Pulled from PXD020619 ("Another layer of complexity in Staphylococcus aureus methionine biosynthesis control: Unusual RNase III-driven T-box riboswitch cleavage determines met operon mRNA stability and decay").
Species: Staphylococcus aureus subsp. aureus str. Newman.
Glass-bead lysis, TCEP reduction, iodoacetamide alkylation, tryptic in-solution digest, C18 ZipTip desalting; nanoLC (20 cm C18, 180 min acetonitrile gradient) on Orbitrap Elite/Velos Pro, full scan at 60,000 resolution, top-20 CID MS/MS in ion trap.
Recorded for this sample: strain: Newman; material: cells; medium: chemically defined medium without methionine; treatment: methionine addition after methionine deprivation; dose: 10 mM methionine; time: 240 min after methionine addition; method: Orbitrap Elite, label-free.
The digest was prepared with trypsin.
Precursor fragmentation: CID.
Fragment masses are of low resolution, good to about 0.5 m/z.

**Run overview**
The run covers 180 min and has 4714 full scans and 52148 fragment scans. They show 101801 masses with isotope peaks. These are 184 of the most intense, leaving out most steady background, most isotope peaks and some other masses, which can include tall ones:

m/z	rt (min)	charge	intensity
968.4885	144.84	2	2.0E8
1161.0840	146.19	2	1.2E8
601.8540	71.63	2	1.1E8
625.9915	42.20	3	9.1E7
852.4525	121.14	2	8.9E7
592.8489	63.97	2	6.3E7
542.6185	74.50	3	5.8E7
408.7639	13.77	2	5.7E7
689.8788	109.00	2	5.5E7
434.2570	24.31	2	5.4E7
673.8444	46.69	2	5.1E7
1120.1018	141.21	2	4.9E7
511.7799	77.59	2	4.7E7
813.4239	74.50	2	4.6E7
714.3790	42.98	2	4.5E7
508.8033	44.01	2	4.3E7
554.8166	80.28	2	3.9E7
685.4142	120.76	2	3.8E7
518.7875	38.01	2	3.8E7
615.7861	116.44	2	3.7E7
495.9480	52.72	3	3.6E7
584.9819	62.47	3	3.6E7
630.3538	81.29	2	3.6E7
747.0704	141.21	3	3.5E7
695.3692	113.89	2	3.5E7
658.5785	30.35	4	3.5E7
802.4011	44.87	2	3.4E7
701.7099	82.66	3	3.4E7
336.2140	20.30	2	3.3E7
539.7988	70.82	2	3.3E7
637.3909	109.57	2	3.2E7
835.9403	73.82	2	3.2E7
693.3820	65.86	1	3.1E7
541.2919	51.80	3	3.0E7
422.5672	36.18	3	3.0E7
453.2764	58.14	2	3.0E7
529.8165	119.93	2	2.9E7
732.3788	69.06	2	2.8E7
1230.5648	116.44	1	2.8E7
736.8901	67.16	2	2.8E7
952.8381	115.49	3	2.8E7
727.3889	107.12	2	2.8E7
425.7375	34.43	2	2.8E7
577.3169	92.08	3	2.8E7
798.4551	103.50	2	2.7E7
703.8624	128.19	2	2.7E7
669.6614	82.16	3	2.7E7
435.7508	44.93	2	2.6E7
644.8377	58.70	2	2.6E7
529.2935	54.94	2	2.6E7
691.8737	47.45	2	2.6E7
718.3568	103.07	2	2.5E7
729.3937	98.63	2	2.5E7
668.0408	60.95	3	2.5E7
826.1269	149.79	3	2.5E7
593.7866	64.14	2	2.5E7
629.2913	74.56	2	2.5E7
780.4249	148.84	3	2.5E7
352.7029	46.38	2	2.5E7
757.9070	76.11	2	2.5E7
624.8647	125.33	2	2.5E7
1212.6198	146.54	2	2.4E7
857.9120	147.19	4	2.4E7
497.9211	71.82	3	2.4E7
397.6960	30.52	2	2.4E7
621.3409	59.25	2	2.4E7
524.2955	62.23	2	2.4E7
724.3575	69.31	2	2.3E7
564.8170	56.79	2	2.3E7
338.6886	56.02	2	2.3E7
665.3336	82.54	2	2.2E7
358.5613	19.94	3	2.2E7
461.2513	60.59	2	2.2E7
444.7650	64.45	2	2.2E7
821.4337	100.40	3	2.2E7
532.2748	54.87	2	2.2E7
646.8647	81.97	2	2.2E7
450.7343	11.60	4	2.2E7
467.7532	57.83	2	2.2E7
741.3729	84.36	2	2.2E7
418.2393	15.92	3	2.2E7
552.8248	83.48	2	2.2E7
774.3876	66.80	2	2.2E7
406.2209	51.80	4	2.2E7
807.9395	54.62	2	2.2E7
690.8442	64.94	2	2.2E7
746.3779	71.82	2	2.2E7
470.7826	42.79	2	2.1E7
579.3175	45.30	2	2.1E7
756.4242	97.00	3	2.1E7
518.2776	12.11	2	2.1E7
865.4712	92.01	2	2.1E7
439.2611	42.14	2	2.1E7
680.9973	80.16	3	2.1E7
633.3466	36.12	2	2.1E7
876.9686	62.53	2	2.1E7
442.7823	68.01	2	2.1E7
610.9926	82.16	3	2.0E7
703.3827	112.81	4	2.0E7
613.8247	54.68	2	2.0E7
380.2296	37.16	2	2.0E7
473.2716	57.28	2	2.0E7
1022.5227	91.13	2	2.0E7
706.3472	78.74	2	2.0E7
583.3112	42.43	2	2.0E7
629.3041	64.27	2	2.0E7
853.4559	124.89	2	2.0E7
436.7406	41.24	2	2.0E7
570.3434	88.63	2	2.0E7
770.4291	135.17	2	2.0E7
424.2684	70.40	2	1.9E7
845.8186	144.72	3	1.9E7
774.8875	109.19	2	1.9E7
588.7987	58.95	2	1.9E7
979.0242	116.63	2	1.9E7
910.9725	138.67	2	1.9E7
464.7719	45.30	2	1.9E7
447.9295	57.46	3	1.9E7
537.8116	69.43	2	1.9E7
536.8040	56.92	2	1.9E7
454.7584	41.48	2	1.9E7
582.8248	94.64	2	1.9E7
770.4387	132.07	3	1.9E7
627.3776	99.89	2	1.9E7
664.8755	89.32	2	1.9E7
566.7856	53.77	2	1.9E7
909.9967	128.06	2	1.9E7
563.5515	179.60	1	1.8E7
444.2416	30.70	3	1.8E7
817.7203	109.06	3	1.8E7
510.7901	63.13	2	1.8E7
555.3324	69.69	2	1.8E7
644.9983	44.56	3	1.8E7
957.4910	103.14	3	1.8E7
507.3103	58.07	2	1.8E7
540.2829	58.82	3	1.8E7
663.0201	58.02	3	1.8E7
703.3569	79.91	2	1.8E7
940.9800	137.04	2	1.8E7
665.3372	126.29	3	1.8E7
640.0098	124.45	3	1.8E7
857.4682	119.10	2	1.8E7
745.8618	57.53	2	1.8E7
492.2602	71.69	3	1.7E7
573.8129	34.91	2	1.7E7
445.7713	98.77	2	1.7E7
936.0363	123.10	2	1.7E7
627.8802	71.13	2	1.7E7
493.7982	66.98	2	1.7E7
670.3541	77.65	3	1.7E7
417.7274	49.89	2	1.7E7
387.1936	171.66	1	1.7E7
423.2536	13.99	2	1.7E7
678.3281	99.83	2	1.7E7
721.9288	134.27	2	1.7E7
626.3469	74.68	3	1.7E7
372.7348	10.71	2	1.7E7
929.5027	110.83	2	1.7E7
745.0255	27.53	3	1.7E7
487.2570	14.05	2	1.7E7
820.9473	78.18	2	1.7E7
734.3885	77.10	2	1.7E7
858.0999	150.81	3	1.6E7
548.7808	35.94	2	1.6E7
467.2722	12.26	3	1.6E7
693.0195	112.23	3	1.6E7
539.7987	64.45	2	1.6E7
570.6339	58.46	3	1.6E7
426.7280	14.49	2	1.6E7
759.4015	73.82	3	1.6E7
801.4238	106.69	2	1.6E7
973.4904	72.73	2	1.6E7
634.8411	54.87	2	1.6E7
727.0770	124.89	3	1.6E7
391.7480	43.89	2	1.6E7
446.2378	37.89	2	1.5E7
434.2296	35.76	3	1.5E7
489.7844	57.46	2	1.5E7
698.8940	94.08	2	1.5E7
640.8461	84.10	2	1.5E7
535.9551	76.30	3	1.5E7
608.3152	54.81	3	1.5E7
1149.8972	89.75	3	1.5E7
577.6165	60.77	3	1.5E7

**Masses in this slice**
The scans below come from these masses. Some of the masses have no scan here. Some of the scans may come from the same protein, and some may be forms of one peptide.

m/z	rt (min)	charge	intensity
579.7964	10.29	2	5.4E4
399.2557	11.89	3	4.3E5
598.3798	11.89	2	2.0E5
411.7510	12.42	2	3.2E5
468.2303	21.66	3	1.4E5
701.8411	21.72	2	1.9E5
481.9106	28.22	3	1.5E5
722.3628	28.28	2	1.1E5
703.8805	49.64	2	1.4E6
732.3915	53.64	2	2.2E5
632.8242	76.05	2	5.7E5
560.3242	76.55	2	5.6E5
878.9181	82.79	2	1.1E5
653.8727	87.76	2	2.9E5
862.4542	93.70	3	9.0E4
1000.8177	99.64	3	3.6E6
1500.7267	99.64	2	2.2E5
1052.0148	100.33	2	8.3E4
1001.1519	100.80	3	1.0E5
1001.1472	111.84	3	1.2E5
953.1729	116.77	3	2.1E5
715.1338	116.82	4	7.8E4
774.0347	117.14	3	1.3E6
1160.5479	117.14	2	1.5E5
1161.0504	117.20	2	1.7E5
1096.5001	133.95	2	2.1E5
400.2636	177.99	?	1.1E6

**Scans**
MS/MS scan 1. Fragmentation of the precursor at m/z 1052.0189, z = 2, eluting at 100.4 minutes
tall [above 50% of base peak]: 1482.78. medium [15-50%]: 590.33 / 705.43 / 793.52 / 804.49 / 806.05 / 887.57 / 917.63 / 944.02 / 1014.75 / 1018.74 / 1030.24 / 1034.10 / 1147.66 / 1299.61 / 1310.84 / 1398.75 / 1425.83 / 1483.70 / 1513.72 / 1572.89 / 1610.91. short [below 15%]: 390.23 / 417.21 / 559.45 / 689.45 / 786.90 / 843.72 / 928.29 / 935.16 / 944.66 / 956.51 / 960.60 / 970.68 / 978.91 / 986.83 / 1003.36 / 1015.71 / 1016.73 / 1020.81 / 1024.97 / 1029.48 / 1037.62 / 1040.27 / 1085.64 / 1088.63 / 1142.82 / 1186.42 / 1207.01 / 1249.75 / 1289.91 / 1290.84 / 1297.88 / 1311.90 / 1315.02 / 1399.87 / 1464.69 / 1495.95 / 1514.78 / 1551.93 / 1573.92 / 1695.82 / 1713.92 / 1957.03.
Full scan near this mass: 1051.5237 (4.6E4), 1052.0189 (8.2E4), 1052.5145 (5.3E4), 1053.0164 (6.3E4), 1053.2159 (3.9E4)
Ranked matches:
1. TDLYKGDYETLVDSIQDK (prob. 0.90)
Peaks accounted for:
ion	m/z
y3	390.23
y5	590.33
y6	705.43
b7	793.52
y7	804.49
y14^2+	806.05
y15^2+	887.57
y8	917.63
y16-H2O^2+	935.16
y16^2+	944.02
b8	956.51
y9	1018.74
b9	1085.64
y10	1147.66
b10	1186.42
b11	1299.61
y11	1310.84
y11 13C	1311.90
b12	1398.75
b12 13C	1399.87
y12	1425.83
y13-H2O	1464.69
y13	1482.78
y13 13C	1483.70
b13-H2O	1495.95
b13	1513.72
b13 13C	1514.78
a14	1572.89
y14	1610.91
b15-H2O	1695.82
b15	1713.92
b17	1957.03

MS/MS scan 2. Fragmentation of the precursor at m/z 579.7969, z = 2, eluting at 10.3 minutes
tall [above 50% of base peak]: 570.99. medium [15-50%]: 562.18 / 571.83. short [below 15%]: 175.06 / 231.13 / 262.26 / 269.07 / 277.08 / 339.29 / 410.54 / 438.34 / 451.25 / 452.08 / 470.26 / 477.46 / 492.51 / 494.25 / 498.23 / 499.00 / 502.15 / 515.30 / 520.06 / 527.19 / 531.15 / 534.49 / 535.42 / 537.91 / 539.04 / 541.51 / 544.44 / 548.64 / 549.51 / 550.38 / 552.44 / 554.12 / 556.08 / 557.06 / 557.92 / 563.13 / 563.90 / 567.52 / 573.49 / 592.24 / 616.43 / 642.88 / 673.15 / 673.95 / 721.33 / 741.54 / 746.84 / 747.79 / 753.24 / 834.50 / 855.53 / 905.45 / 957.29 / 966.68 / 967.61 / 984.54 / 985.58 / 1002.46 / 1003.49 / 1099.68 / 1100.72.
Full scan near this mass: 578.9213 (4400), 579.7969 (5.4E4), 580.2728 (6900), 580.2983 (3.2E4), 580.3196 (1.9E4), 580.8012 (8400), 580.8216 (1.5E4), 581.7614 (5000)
Ranked matches:
1. RPAIESSNER (prob. 0.99)
Peaks accounted for:
ion	m/z
y1	175.06
b5-NH3	550.38
b5	567.52
precursor-H2O^2+	570.99
y5	592.24
y6	721.33
b7	741.54
y8	905.45
b9-NH3	967.61
y9	1002.46
y9 13C	1003.49

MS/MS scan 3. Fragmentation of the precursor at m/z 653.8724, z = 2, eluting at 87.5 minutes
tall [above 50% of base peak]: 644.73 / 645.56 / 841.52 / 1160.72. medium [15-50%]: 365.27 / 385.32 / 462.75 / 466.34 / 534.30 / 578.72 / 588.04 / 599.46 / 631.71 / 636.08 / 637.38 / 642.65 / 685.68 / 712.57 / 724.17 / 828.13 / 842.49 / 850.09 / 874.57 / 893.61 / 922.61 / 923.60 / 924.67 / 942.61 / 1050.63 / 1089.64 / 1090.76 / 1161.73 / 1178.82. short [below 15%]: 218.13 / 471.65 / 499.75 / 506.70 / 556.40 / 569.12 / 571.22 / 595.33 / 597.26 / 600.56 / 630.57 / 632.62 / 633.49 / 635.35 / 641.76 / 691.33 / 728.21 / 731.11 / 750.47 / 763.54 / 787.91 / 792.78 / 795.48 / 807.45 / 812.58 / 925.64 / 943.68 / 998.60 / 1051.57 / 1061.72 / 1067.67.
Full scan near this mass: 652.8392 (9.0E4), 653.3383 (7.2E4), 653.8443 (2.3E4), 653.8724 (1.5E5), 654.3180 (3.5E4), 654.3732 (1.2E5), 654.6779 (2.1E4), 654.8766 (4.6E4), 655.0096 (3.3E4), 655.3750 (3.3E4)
Ranked matches:
1. RIDTIIETFAK (prob. 0.99)
Peaks accounted for:
ion	m/z
y2	218.13
y3	365.27
b3	385.32
y4	466.34
y5	595.33
b5	599.46
b5 13C	600.56
precursor-H2O^2+	644.73
b6	712.57
b7	841.52
b7 13C	842.49
y8	922.61
y8 13C	923.60
b8-H2O	924.67
b8-H2O 13C	925.64
b8	942.61
b8 13C	943.68
a9	1061.72
b9	1089.64
b9 13C	1090.76
b10	1160.72
b10 13C	1161.73

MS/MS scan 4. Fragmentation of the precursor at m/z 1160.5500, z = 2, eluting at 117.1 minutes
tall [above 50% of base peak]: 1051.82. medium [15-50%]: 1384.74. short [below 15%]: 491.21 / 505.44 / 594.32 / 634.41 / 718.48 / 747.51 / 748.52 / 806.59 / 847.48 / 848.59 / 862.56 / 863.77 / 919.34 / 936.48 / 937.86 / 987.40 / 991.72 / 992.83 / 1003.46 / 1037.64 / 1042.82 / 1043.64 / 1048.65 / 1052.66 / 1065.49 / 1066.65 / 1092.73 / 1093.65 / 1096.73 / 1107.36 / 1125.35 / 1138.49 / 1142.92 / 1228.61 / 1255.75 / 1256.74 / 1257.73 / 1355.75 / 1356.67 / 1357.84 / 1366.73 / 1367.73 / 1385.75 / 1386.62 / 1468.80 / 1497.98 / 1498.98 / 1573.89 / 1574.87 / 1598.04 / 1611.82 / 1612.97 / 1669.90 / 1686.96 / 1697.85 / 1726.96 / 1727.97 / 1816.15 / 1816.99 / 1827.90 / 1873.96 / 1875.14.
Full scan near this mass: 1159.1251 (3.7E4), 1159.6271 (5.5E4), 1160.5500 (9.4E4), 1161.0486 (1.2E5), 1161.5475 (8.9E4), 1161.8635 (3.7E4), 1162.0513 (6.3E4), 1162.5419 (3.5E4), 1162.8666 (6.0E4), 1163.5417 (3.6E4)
Ranked matches:
1. AFPMFDNIEYTEDIEVMKK (prob. 0.99)
Peaks accounted for:
ion	m/z
y4	505.44
y5	634.41
y6	747.51
y6 13C	748.52
y7	862.56
b8	936.48
y8	991.72
y8 13C	992.83
y17-H2O^2+	1042.82
y17^2+	1051.82
y9	1092.73
y9 13C	1093.65
y18^2+	1125.35
b10	1228.61
y10	1255.75
y10 13C	1256.74
y11-H2O	1366.73
y11	1384.74
y11 13C	1385.75
y12	1497.98
y12 13C	1498.98
b13	1573.89
b13 13C	1574.87
y13	1611.82
y13 13C	1612.97
y14	1726.96
y14 13C	1727.97
y15	1873.96
y15 13C	1875.14

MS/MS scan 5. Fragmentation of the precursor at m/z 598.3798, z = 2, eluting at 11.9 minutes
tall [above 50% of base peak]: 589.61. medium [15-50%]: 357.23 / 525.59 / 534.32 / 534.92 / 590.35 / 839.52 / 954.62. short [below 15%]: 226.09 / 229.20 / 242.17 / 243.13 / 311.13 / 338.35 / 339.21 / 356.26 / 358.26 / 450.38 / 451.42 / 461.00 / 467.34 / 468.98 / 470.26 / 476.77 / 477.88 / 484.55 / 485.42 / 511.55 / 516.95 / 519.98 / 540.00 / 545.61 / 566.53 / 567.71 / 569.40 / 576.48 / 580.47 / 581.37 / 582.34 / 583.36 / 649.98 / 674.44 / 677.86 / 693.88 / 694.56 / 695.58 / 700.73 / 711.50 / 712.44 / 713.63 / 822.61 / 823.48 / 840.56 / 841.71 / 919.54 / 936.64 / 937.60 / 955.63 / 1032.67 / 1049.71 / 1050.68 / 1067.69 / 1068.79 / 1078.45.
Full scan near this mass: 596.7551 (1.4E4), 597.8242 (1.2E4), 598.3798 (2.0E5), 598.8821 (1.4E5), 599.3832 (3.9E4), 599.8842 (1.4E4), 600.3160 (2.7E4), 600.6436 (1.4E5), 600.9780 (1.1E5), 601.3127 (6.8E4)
Ranked matches:
1. KLNQINKPLK (prob. 0.99)
Peaks accounted for:
ion	m/z
b3-H2O	338.35
b3-NH3	339.21
b3	356.26
y3	357.23
y3 13C	358.26
y8^2+	477.88
y4	485.42
y9^2+	534.32
a5	569.40
b5-NH3	580.47
precursor-H2O^2+	589.61
precursor-NH3^2+	590.35
b6	711.50
y6	712.44
y6 13C	713.63
b7	839.52
y7	840.56
y7 13C	841.71
b8-NH3	919.54
b8	936.64
y8	954.62
y8 13C	955.63
b9-NH3	1032.67
b9	1049.71
y9	1067.69
y9 13C	1068.79

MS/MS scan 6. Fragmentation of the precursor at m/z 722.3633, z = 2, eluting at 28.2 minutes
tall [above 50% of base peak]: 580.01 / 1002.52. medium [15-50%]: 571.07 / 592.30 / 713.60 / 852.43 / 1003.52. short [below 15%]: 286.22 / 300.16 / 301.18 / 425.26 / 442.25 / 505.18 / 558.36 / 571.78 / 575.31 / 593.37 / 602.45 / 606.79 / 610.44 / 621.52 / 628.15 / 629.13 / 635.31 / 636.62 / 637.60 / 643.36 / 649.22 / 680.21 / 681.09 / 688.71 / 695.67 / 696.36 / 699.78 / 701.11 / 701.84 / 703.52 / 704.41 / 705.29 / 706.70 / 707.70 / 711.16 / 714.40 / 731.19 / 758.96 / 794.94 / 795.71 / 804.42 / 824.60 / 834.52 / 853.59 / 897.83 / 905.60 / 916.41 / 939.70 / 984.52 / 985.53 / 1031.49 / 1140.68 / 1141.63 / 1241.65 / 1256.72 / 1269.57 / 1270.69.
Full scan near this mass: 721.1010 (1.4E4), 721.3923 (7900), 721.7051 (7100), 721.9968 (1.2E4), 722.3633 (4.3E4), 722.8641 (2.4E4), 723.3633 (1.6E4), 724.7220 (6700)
Ranked matches:
1. [Carbamidomethyl]-LDRPAIESSNER (prob. 0.85)
2. another sequence or form (prob. 0.15)
Peaks accounted for:
ion	m/z
b3-NH3	425.26
b3	442.25
y4	505.18
b10^2+ or y10-H2O^2+	571.07
y5-NH3	575.31
y10^2+	580.01
y5 or b5-H2O	592.30
b5	610.44
y6-NH3	704.41
y6-NH3 13C	705.29
precursor-H2O^2+	713.60
b7	852.43
b7 13C	853.59
y9-H2O	984.52
y9	1002.52
y9 13C	1003.52
y10-NH3	1141.63
a11	1241.65
b11	1269.57
b11 13C	1270.69

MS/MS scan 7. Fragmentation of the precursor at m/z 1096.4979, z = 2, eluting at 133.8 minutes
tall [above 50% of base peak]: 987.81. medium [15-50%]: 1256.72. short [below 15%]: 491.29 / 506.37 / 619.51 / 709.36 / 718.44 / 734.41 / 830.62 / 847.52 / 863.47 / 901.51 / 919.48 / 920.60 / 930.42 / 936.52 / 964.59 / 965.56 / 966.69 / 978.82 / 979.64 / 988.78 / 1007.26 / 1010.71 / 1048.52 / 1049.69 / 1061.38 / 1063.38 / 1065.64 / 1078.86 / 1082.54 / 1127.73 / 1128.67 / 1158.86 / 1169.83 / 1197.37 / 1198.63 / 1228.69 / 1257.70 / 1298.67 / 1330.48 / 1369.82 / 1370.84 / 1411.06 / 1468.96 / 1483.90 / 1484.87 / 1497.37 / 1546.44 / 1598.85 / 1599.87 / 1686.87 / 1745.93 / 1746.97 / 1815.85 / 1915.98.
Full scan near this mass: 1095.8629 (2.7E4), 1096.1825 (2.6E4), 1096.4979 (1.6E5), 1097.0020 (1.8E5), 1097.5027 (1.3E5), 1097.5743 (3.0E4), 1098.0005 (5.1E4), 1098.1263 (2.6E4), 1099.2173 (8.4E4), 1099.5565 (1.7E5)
Against scan 4, this peptide measures about 128.10 Da lighter. Shared peaks include that scan's b8 and b10. Moved by the same mass: scan 4's y5 to 506.37 (y4 here), y6 to 619.51 (y5 here), y7 to 734.41 (y6 here), y8 to 863.47 (y7 here), y9 to 964.59 (y8 here).
Ranked matches:
1. AFPMFDNIEYTEDIEVMK (prob. 0.99)
Peaks accounted for:
ion	m/z
y4	506.37
y5	619.51
y6	734.41
y7	863.47
b8-NH3	919.48
b8-NH3 13C	920.60
b8	936.52
y8	964.59
y8 13C	965.56
y16^2+	987.81
b9	1065.64
y9	1127.73
y9 13C	1128.67
b10	1228.69
y10	1256.72
y10 13C	1257.70
y11	1369.82
y11 13C	1370.84
y12	1483.90
y12 13C	1484.87
y13	1598.85
y13 13C	1599.87
b14	1686.87
y14	1745.93
y14 13C	1746.97
b15	1815.85

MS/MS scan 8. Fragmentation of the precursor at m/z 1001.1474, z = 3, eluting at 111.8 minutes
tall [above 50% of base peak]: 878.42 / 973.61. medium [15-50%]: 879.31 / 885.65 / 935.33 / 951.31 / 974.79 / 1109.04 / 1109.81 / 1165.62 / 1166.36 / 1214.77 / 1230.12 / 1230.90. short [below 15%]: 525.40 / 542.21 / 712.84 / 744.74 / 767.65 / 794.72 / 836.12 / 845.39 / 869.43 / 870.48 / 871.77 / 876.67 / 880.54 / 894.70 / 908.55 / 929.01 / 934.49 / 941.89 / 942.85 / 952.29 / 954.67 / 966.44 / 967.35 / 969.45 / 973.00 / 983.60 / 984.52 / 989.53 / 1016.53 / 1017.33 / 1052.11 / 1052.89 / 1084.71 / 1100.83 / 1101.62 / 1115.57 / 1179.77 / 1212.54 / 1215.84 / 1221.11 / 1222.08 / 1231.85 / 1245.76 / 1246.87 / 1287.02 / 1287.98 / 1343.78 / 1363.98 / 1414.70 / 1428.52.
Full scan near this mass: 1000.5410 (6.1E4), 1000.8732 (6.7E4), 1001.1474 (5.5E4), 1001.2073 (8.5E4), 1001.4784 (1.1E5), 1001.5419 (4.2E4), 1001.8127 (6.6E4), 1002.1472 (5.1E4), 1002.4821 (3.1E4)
Ranked matches:
1. NN[Deamidated]AGTGHAALC[Carbamidomethyl]ELNYTVLQPDGSIDIEK (prob. 0.40)
2. N[Deamidated]NAGTGHAALC[Carbamidomethyl]ELNYTVLQPDGSIDIEK (prob. 0.30)
3. NNAGTGHAALC[Carbamidomethyl]ELN[Deamidated]YTVLQPDGSIDIEK (prob. 0.05)
4. another sequence or form (prob. 0.25)
Peaks accounted for, taking the likeliest candidate:
ion	m/z
b14^2+	712.84
b15^2+	794.72
b16-H2O^2+	836.12
y8	876.67
b17-H2O^2+	885.65
b17^2+	894.70
b10	908.55
b18^2+	951.31
y9	973.61
y9 13C	974.79
y10-NH3	1084.71
y10	1101.62
y21-H2O^2+	1166.36
y11	1214.77
y11 13C	1215.84
b26^2+	1363.98
b27^2+	1428.52

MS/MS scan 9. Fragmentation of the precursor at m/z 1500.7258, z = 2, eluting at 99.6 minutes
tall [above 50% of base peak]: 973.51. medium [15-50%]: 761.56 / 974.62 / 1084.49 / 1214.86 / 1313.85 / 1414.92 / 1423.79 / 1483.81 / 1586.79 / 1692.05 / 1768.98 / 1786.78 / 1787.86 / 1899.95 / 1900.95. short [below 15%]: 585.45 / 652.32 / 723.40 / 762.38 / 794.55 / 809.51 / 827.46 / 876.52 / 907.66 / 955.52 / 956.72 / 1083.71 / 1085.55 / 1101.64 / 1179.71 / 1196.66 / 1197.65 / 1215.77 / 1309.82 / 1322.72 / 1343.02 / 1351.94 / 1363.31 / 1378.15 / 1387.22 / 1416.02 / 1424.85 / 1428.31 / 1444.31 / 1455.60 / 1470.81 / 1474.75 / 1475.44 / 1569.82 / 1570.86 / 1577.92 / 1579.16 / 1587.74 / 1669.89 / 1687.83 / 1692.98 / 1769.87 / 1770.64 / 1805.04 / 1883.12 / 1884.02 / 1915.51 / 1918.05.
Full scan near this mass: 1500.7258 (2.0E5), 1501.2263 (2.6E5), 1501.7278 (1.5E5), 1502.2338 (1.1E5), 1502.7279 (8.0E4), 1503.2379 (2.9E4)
Ranked matches:
1. NNAGTGHAALC[Carbamidomethyl]ELNYTVLQPDGSIDIEK (prob. 0.99)
Peaks accounted for:
ion	m/z
b7	652.32
b8	723.40
y7	761.56
y7 13C	762.38
b9	794.55
y8	876.52
b10	907.66
y9-H2O	955.52
y9	973.51
y9 13C	974.62
y10-H2O	1083.71
y10	1101.64
b12-NH3	1179.71
b12	1196.66
y11	1214.86
y11 13C	1215.77
b13	1309.82
y12	1313.85
y24^2+	1322.72
b26^2+	1363.31
y13	1414.92
y13 13C	1416.02
b14	1423.79
b14 13C	1424.85
b15-NH3	1569.82
b15-NH3 13C	1570.86
y14	1577.92
b15	1586.79
b15 13C	1587.74
b16-H2O	1669.89
b16	1687.83
y15	1692.05
y15 13C	1692.98
b17-H2O	1768.98
b17-H2O 13C	1769.87
b17	1786.78
b17 13C	1787.86
y16	1805.04
b18-NH3	1883.12
b18-NH3 13C	1884.02
b18	1899.95
b18 13C	1900.95

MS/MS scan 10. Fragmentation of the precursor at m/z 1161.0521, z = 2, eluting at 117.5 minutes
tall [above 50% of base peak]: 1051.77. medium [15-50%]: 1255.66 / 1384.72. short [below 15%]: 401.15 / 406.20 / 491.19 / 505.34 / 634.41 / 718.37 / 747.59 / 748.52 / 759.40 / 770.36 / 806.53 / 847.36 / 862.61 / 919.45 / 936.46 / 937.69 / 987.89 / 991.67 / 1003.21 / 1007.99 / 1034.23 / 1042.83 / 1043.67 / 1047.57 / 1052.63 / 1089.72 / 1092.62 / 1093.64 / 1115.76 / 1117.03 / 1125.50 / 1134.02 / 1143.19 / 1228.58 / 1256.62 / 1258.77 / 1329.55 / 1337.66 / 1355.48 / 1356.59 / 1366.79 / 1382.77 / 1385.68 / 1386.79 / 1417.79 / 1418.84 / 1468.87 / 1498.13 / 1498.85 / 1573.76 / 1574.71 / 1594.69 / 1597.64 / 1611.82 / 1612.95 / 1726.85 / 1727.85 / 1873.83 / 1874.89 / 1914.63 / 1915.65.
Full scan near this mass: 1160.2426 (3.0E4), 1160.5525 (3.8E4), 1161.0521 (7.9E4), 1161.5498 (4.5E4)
Ranked matches:
1. AFPMFDNIEYTEDIEVMKK via the M+1 peak (prob. 0.99)
Peaks accounted for:
ion	m/z
y4	505.34
y5	634.41
y6	747.59
y6 13C	748.52
y7	862.61
b8-NH3	919.45
b8	936.46
y15^2+	937.69
y8	991.67
y17-H2O^2+	1042.83
y17^2+	1051.77
y9	1092.62
y9 13C	1093.64
b10	1228.58
y10	1255.66
y10 13C	1256.62
y11	1384.72
y11 13C	1385.68
b13	1573.76
b13 13C	1574.71
y13	1611.82
y13 13C	1612.95
y14	1726.85
y14 13C	1727.85
y15	1873.83
y15 13C	1874.89

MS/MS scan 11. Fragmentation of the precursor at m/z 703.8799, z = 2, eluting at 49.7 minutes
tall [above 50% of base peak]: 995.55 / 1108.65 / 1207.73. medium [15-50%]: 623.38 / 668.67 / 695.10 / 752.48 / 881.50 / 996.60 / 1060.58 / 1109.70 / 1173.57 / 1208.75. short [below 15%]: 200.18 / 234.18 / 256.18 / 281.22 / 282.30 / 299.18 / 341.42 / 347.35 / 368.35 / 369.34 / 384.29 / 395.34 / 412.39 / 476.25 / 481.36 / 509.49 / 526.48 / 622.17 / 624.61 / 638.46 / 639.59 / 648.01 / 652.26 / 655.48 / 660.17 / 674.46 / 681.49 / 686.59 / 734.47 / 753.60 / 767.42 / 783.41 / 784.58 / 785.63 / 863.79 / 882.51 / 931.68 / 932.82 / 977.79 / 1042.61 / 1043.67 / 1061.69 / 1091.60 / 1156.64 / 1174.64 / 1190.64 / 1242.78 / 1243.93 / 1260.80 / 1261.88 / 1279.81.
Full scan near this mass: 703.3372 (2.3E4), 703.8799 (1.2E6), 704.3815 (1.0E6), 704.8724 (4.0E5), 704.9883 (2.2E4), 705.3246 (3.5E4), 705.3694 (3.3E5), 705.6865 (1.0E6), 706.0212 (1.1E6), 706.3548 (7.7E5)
Ranked matches:
1. AKVINEEFEISK (prob. 0.99)
Peaks accounted for:
ion	m/z
b2	200.18
y2	234.18
b3-H2O	281.22
b3	299.18
y3	347.35
b4-NH3	395.34
b4	412.39
y4	476.25
b5-NH3	509.49
b5	526.48
y5	623.38
b6-NH3	638.46
b6-NH3 13C	639.59
b6	655.48
y11^2+	668.67
precursor-H2O^2+	695.10
y6-H2O	734.47
y6	752.48
y6 13C	753.60
b7-NH3	767.42
b7	784.58
b7 13C	785.63
y7	881.50
y7 13C	882.51
b8	931.68
b8 13C	932.82
y8	995.55
y8 13C	996.60
b9-H2O	1042.61
b9-NH3	1043.67
b9	1060.58
b9 13C	1061.69
y9-NH3	1091.60
y9	1108.65
y9 13C	1109.70
b10-NH3	1156.64
b10	1173.57
b10 13C	1174.64
y10-NH3	1190.64
y10	1207.73
y10 13C	1208.75
b11-H2O	1242.78
b11	1260.80
b11 13C	1261.88

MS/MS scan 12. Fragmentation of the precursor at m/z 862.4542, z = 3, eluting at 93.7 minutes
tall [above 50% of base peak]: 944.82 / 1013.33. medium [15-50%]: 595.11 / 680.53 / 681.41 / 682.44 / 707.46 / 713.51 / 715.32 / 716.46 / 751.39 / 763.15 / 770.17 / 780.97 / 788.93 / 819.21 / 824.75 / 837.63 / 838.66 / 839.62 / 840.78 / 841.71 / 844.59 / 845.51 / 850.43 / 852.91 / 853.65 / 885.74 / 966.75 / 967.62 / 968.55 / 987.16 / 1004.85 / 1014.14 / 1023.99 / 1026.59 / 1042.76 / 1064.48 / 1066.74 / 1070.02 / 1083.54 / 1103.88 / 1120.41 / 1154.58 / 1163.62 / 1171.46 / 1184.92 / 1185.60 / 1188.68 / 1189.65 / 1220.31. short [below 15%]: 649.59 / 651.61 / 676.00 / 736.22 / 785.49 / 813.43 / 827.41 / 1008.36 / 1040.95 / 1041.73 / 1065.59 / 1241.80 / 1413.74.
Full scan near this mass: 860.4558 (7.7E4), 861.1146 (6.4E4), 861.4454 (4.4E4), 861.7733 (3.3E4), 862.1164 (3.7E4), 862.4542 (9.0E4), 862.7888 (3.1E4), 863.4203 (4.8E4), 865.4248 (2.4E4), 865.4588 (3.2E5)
Ranked matches:
1. IMTTLHGTDITVLGYDHSLQGAIK via the M+1 peak (prob. 0.90)
Peaks accounted for:
ion	m/z
y11^2+	595.11
y12^2+	651.61
y7	716.46
y22^3+	780.97
y8	853.65
y18^2+	944.82
y19^2+	1013.33
y20^2+	1070.02
b10	1083.54
y21^2+	1120.41
b11	1184.92
y11	1188.68
y11 13C	1189.65

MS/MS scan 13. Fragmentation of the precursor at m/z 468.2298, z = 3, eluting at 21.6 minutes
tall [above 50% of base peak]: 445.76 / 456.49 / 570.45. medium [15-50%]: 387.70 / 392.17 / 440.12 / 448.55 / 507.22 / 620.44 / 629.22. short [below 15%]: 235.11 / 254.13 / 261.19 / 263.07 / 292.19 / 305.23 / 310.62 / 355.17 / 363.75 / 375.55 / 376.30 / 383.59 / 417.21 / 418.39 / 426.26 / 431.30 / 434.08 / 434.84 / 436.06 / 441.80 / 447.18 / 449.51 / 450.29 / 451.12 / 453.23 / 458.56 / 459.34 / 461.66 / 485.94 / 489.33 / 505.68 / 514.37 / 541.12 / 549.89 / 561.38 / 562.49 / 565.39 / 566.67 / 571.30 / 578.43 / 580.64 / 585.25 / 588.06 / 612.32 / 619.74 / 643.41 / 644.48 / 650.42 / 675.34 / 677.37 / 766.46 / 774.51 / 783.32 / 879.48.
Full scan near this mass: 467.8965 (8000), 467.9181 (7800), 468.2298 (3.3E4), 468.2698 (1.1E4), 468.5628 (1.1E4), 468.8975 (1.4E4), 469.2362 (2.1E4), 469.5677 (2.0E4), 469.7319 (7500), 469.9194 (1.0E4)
Ranked matches:
1. [Carbamidomethyl]-GREDNPGIMAASK (prob. 0.65)
2. GRED[Carbamidomethyl]NPGIMAASK (prob. 0.05)
3. GRE[Carbamidomethyl]DNPGIMAASK (prob. 0.05)
4. another sequence or form (prob. 0.25)
Peaks accounted for, taking the likeliest candidate:
ion	m/z
y3	305.23
y6^2+	310.62
b6^2+	363.75
y4	376.30
y8^2+	387.70
b7^2+	392.17
b8^2+	448.55
y5	507.22
b9^2+	514.37
b10^2+	549.89
b11^2+	585.25
y6	620.44
b5	629.22
y7	677.37
y8	774.51
b7	783.32

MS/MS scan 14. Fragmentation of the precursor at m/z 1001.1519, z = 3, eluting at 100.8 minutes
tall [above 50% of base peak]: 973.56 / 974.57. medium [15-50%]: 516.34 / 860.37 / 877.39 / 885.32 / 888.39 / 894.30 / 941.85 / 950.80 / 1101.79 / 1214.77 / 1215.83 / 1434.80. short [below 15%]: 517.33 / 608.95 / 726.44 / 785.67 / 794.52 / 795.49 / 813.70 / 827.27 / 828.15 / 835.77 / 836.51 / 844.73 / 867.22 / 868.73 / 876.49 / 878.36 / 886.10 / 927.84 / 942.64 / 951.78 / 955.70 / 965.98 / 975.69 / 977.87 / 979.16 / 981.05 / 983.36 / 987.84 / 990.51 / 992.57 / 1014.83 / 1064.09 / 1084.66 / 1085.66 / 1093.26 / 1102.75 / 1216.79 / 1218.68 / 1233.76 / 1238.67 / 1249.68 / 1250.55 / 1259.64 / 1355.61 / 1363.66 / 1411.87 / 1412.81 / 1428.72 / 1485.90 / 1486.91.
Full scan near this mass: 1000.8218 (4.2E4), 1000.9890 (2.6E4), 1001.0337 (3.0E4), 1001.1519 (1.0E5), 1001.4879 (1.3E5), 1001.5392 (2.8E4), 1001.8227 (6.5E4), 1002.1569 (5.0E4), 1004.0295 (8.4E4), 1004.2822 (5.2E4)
Ranked matches:
1. N[Deamidated]NAGTGHAALC[Carbamidomethyl]ELNYTVLQPDGSIDIEK (prob. 0.30)
2. NN[Deamidated]AGTGHAALC[Carbamidomethyl]ELNYTVLQPDGSIDIEK (prob. 0.30)
3. NNAGTGHAALC[Carbamidomethyl]ELN[Deamidated]YTVLQPDGSIDIEK (prob. 0.10)
4. NNAGTGHAALC[Carbamidomethyl]ELNYTVLQPDGSIDIEK via the M+1 peak (prob. 0.10)
5. another sequence or form (prob. 0.20)
Peaks accounted for, taking the likeliest candidate:
ion	m/z
b6	516.34
b6 13C	517.33
b15^2+	794.52
b9	795.49
y8	876.49
b17-H2O^2+	885.32
y16-H2O^2+ or b17^2+	894.30
b18^2+	950.80
y9-H2O	955.70
y9	973.56
y9 13C	974.57
y10-NH3	1084.66
y10	1101.79
y10 13C	1102.75
y11	1214.77
y11 13C	1215.83
b24^2+	1249.68
b26^2+	1363.66
y27-H2O^2+	1434.80

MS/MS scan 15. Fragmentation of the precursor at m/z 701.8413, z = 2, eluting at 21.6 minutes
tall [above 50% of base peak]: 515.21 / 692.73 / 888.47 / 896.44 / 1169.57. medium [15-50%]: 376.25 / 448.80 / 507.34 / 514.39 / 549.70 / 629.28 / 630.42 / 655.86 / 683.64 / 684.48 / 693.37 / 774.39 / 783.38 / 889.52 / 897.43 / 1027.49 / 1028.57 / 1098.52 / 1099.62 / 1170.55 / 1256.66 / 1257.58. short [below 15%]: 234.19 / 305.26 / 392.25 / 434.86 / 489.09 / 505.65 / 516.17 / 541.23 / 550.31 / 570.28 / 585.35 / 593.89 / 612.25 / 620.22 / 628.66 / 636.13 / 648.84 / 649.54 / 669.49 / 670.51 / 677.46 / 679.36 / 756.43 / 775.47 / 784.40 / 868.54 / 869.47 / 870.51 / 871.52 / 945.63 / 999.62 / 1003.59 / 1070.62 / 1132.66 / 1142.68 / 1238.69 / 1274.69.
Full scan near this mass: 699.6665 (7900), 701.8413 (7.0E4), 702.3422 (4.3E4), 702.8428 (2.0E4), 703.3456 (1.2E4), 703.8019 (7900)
Ranked matches:
1. [Carbamidomethyl]-GREDNPGIMAASK (prob. 0.70)
2. another sequence or form (prob. 0.30)
Peaks accounted for:
ion	m/z
y2	234.19
y3	305.26
y4	376.25
b7^2+	392.25
b8^2+	448.80
y5	507.34
b9^2+	514.39
b4	515.21
b4 13C	516.17
b11^2+	585.35
b5-NH3	612.25
y6	620.22
b5	629.28
b5 13C	630.42
y7	677.46
precursor-H2O^2+	692.73
y8-H2O	756.43
y8	774.39
y8 13C	775.47
b7	783.38
b7 13C	784.40
y9-NH3	871.52
y9	888.47
y9 13C	889.52
b8	896.44
b8 13C	897.43
y10	1003.59
b9	1027.49
b9 13C	1028.57
a10	1070.62
b10	1098.52
b10 13C	1099.62
y11	1132.66
b11	1169.57
b11 13C	1170.55
b12-H2O	1238.69
b12	1256.66
b12 13C	1257.58

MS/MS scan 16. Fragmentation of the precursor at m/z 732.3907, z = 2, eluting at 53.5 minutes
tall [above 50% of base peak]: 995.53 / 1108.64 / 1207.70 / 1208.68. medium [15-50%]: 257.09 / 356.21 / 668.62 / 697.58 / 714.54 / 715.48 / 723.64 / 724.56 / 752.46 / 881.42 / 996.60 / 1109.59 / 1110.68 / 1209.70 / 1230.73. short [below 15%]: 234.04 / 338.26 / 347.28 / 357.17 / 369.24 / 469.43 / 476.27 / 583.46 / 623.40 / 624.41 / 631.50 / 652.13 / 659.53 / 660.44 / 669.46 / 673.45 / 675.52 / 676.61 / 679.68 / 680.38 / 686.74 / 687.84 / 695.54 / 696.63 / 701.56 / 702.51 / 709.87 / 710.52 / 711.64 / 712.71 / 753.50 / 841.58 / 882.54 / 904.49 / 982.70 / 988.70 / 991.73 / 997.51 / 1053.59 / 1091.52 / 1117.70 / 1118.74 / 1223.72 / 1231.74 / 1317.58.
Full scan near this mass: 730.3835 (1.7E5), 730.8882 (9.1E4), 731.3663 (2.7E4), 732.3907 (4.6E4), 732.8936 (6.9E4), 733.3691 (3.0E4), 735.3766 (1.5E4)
Ranked matches:
1. [Carbamidomethyl]-AKVINEEFEISK (prob. 0.45)
2. AK[Carbamidomethyl]VINEEFEISK (prob. 0.25)
3. another sequence or form (prob. 0.30)
Peaks accounted for, taking the likeliest candidate:
ion	m/z
b2	257.09
b3-H2O	338.26
y3	347.28
b3	356.21
b3 13C	357.17
b4	469.43
y4	476.27
b5	583.46
y5	623.40
y5 13C	624.41
y11^2+	668.62
b6-NH3	695.54
precursor-H2O^2+	723.64
y6	752.46
y6 13C	753.50
b7	841.58
y7	881.42
y7 13C	882.54
b8	988.70
y8	995.53
y8 13C	996.60
y9-NH3	1091.52
y9	1108.64
y9 13C	1109.59
b9	1117.70
b9 13C	1118.74
y10	1207.70
y10 13C	1208.68
b10	1230.73
b10 13C	1231.74

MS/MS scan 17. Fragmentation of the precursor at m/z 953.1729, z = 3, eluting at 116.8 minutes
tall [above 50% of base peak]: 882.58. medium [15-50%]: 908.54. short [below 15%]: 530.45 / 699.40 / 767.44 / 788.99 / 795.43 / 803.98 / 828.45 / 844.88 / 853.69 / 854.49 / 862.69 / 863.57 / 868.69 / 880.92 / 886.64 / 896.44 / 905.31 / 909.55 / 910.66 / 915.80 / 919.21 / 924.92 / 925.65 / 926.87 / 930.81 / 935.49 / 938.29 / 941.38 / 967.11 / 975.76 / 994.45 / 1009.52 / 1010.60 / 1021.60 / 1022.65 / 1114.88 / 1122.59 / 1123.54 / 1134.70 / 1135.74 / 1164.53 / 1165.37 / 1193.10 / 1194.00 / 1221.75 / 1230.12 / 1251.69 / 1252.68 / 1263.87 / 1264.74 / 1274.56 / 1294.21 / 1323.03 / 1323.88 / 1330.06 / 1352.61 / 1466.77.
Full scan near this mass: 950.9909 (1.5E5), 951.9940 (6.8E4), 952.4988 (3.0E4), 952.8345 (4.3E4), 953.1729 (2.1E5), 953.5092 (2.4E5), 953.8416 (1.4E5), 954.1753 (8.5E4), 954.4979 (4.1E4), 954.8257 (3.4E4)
Ranked matches:
1. SLAQETHEIIETNKEIIPIYNFVR (prob. 0.99)
Peaks accounted for:
ion	m/z
b8	896.44
y7	908.54
y7 13C	909.55
b16^2+	919.21
b17^2+	975.76
b9	1009.52
b9 13C	1010.60
y8	1021.60
y8 13C	1022.65
b10	1122.59
b10 13C	1123.54
y9	1134.70
y9 13C	1135.74
y19^2+	1165.37
b11	1251.69
b11 13C	1252.68
y10	1263.87
y10 13C	1264.74
b13	1466.77

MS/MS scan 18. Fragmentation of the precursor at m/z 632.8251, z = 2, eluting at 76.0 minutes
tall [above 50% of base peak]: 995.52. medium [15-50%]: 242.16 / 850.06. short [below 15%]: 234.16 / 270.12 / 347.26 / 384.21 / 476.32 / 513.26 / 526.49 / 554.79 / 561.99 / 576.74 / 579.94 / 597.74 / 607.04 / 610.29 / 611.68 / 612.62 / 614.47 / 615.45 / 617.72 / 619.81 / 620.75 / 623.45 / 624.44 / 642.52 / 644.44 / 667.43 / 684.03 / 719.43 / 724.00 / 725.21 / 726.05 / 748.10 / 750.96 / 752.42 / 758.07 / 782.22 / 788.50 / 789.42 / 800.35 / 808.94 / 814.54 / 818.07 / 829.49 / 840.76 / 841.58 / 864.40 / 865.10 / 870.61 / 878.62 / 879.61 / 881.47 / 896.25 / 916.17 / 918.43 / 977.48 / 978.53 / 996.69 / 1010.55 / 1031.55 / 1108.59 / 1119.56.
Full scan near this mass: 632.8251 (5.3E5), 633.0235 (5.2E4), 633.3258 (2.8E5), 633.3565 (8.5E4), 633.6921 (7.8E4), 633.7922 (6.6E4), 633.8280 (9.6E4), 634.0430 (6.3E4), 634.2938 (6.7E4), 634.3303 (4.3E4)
Compared with scan 11, this peptide measures about 142.11 Da lighter. Shared peaks include scan 11's y2, y3, y4, y5, y6, y7, y8 and y9. Shifted by that mass: scan 11's b4 to 270.12 (b2 here), b5 to 384.21 (b3 here), b6 to 513.26 (b4 here), b8 to 789.42 (b6 here), b9 to 918.43 (b7 here).
Ranked matches:
1. [Carbamidomethyl]-VINEEFEISK (prob. 0.80)
2. another sequence or form (prob. 0.20)
Peaks accounted for:
ion	m/z
y2	234.16
a2	242.16
b2	270.12
y3	347.26
b3	384.21
y4	476.32
b4	513.26
y5	623.45
y5 13C	624.44
y6	752.42
b6	789.42
y7-NH3	864.40
y7	881.47
b7	918.43
y8-H2O	977.48
y8-NH3	978.53
y8	995.52
y8 13C	996.69
b8	1031.55
y9	1108.59

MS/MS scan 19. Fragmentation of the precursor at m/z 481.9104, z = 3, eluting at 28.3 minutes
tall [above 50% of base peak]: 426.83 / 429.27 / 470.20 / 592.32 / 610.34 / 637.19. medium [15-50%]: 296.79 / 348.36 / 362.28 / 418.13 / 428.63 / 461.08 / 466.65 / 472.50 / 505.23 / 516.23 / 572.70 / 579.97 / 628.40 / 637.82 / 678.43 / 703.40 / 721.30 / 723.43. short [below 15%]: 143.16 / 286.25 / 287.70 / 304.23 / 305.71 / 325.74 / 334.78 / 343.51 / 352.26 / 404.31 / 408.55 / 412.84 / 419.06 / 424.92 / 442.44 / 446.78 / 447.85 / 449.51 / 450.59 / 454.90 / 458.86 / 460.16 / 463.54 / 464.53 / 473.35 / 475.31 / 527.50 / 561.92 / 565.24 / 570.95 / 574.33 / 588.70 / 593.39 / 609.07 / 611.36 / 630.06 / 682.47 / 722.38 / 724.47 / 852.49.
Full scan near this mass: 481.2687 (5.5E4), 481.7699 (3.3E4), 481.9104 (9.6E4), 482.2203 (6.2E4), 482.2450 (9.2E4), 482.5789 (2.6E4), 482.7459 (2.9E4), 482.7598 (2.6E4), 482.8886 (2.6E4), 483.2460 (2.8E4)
The same neutral mass as scan 6, in a different charge state and at about the same time. Shared peaks include scan 6's b5, b7, y4 and y10^2+.
Ranked matches:
1. [Carbamidomethyl]-LDRPAIESSNER (prob. 0.85)
2. another sequence or form (prob. 0.15)
Peaks accounted for:
ion	m/z
a1	143.16
b2 or y2-H2O	286.25
y5^2+ or b5-H2O^2+	296.79
y2	304.23
b5^2+	305.71
y6-H2O^2+	352.26
b6^2+	362.28
y3	418.13
y3 13C	419.06
b7^2+	426.83
b8^2+	470.20
y4	505.23
b10-H2O^2+	561.92
b10^2+ or y10-H2O^2+	570.95
y5-H2O	574.33
y10^2+	579.97
y5	592.32
y5 13C	593.39
b5	610.34
b5 13C	611.36
y11^2+	637.19
y6	721.30
y6 13C	722.38
b6	723.43
b6 13C	724.47
b7	852.49

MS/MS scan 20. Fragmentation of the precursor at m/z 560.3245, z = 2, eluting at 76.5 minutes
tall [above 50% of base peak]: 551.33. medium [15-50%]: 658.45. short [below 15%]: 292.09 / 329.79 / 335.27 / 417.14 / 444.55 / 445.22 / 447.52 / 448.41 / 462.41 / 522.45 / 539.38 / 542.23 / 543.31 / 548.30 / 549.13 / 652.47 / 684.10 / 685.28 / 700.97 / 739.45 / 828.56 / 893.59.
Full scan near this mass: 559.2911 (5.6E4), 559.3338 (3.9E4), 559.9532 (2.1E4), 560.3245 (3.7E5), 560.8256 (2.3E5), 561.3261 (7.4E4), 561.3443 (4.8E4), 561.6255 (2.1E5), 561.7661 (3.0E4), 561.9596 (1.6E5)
Ranked matches:
1. QYGLPIITSK (prob. 0.90)
Peaks accounted for:
ion	m/z
b4-NH3	445.22
precursor-H2O^2+	551.33
y6	658.45
y8	828.56

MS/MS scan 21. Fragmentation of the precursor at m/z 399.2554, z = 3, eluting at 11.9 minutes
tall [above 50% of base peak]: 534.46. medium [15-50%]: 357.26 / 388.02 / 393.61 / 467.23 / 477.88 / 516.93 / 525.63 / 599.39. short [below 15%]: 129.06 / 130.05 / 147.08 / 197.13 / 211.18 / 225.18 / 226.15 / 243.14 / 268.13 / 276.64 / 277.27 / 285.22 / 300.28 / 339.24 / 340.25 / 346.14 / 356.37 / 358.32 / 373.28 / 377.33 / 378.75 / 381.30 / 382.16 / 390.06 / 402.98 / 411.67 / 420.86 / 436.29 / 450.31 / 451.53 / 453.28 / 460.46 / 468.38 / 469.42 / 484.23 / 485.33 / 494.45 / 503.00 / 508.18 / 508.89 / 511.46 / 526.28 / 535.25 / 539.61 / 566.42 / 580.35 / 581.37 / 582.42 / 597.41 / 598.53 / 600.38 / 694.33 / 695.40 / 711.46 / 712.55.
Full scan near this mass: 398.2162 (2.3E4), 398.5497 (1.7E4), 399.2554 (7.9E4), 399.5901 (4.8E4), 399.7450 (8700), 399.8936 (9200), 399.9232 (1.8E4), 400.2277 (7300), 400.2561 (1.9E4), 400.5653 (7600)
Same neutral mass as scan 5, in a different charge state and at about the same time. Recurring here: scan 5's b6, y3, y4, y6, y8^2+ and y9^2+.
Ranked matches:
1. KLNQINKPLK (prob. 0.99)
Peaks accounted for:
ion	m/z
y1-H2O	129.06
y1	147.08
b2-NH3	225.18
y5^2+	300.28
b3-NH3 or y3-H2O	339.24
y3	357.26
y3 13C	358.32
precursor-H2O^3+	393.61
b4-NH3 or y4-H2O	467.23
y8^2+	477.88
b4	484.23
y4	485.33
y9^2+	534.46
b5-NH3	580.35
b5	597.41
b5 13C	598.53
y5	599.39
y5 13C	600.38
b6	711.46
y6	712.55

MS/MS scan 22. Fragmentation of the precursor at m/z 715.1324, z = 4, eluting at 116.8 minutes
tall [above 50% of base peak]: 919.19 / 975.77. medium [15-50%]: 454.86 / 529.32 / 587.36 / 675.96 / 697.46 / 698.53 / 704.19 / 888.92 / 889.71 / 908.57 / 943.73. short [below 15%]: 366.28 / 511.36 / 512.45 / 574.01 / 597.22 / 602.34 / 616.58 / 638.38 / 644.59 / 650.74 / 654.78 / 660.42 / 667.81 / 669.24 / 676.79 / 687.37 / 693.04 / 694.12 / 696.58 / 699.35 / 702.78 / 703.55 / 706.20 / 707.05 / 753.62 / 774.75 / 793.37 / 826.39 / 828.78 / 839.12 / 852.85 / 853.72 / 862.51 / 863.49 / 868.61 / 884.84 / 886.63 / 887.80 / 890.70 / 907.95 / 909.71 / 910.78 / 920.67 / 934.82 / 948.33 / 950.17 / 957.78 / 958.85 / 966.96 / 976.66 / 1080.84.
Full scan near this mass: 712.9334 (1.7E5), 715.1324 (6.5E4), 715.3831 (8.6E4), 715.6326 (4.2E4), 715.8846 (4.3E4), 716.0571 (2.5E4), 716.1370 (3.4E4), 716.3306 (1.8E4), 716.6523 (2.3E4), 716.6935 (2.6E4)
The same neutral mass as scan 17, at another charge and at about the same time. The peaks in common include that scan's b16^2+, b17^2+ and y7.
Ranked matches:
1. SLAQETHEIIETNKEIIPIYNFVR (prob. 0.99)
Peaks accounted for:
ion	m/z
y7^2+	454.86
b5	529.32
a6	602.34
b17^3+	650.74
y5	698.53
y5 13C	699.35
y12^2+	753.62
b15-H2O^2+	853.72
y7	908.57
y7 13C	909.71
b16^2+	919.19
b17^2+	975.77
b19^2+	1080.84

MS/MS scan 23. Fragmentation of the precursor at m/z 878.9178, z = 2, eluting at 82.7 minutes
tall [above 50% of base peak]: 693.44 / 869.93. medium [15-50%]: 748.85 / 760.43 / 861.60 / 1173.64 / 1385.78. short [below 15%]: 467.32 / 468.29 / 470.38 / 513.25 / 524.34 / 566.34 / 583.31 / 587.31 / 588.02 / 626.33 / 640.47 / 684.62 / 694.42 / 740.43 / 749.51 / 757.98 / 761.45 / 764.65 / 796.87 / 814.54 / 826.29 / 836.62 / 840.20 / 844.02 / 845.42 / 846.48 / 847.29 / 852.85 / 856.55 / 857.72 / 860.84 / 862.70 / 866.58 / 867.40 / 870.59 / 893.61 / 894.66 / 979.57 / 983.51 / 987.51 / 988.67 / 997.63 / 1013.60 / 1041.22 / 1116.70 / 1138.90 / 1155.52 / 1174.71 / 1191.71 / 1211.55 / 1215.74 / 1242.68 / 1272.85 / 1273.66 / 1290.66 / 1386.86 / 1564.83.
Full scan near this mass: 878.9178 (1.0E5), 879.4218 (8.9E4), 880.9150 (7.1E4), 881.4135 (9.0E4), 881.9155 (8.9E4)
Ranked matches:
1. EIEPDWNIH[Carbamidomethyl]VYER (prob. 0.90)
Peaks accounted for:
ion	m/z
y3	467.32
y3 13C	468.29
y4 or b5-H2O	566.34
y8^2+	587.31
y10^2+	693.44
y11-H2O^2+	748.85
y11^2+	757.98
y5	760.43
y5 13C	761.45
y12^2+	814.54
precursor-H2O^2+	869.93
b8-H2O	979.57
y7	987.51
y7 13C	988.67
b8	997.63
y8	1173.64
b9	1191.71
b10	1290.66
y10	1385.78
y10 13C	1386.86
b12-H2O	1564.83

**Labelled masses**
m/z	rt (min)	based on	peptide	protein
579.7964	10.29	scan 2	RPAIESSNER	mqo2
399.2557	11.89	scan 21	KLNQINKPLK	Metallo-beta-lactamase superfamily protein (A0A0H3KGQ4)
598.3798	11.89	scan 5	KLNQINKPLK	Metallo-beta-lactamase superfamily protein (A0A0H3KGQ4)
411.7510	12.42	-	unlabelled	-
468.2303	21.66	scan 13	[Carbamidomethyl]-GREDNPGIMAASK (uncertain)	mqo2, if the peptide is right
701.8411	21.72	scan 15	[Carbamidomethyl]-GREDNPGIMAASK (uncertain)	mqo2, if the peptide is right
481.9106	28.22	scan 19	[Carbamidomethyl]-LDRPAIESSNER	mqo2
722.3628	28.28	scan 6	[Carbamidomethyl]-LDRPAIESSNER	mqo2
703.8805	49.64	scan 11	AKVINEEFEISK	mqo2
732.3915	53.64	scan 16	[Carbamidomethyl]-AKVINEEFEISK (only a guess)	mqo2, if the peptide is right
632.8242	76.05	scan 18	[Carbamidomethyl]-VINEEFEISK (uncertain)	mqo2, if the peptide is right
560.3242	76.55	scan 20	QYGLPIITSK	Metallo-beta-lactamase superfamily protein (A0A0H3KGQ4)
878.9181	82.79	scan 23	EIEPDWNIH[Carbamidomethyl]VYER	mqo2
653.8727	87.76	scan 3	RIDTIIETFAK	Glycosyl transferase, group 1 family protein (A0A0H3K8K7)
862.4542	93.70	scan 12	IMTTLHGTDITVLGYDHSLQGAIK via the M+1 peak	Glycosyl transferase, group 1 family protein (A0A0H3K8K7)
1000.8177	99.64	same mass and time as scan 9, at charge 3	NNAGTGHAALC[Carbamidomethyl]ELNYTVLQPDGSIDIEK	mqo2
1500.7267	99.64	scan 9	NNAGTGHAALC[Carbamidomethyl]ELNYTVLQPDGSIDIEK	mqo2
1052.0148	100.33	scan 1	TDLYKGDYETLVDSIQDK	Metallo-beta-lactamase superfamily protein (A0A0H3KGQ4)
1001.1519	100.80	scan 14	N[Deamidated]NAGTGHAALC[Carbamidomethyl]ELNYTVLQPDGSIDIEK (only a guess)	mqo2, if the peptide is right
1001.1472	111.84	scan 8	NN[Deamidated]AGTGHAALC[Carbamidomethyl]ELNYTVLQPDGSIDIEK (only a guess)	mqo2, if the peptide is right
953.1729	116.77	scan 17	SLAQETHEIIETNKEIIPIYNFVR	Glycosyl transferase, group 1 family protein (A0A0H3K8K7)
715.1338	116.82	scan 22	SLAQETHEIIETNKEIIPIYNFVR	Glycosyl transferase, group 1 family protein (A0A0H3K8K7)
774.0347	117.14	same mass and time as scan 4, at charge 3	AFPMFDNIEYTEDIEVMKK	mqo2
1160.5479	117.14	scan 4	AFPMFDNIEYTEDIEVMKK	mqo2
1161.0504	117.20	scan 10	AFPMFDNIEYTEDIEVMKK via the M+1 peak	mqo2
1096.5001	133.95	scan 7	AFPMFDNIEYTEDIEVMK	mqo2
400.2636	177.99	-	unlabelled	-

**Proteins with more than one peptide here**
- Scans 1, 5, 20 and 21: 3 peptides of Metallo-beta-lactamase superfamily protein (NWMN_1449, A0A0H3KGQ4). These scans cover residues 39-48, 97-106 and 159-176 of its 207 residues.
- Scans 2, 4, 6, 7, 9, 10, 11, 19 and 23: 7 peptides of Probable malate:quinone oxidoreductase 2 (mqo2, P65424). These scans cover residues 27-91 and 137-155 of its 498 residues. Scans 8, 13, 14, 15, 16 and 18 may belong here too.
- Scans 3, 12, 17 and 22: 3 peptides of Glycosyl transferase, group 1 family protein (NWMN_1369, A0A0H3K8K7). These scans cover residues 113-136, 151-174 and 210-220 of its 380 residues.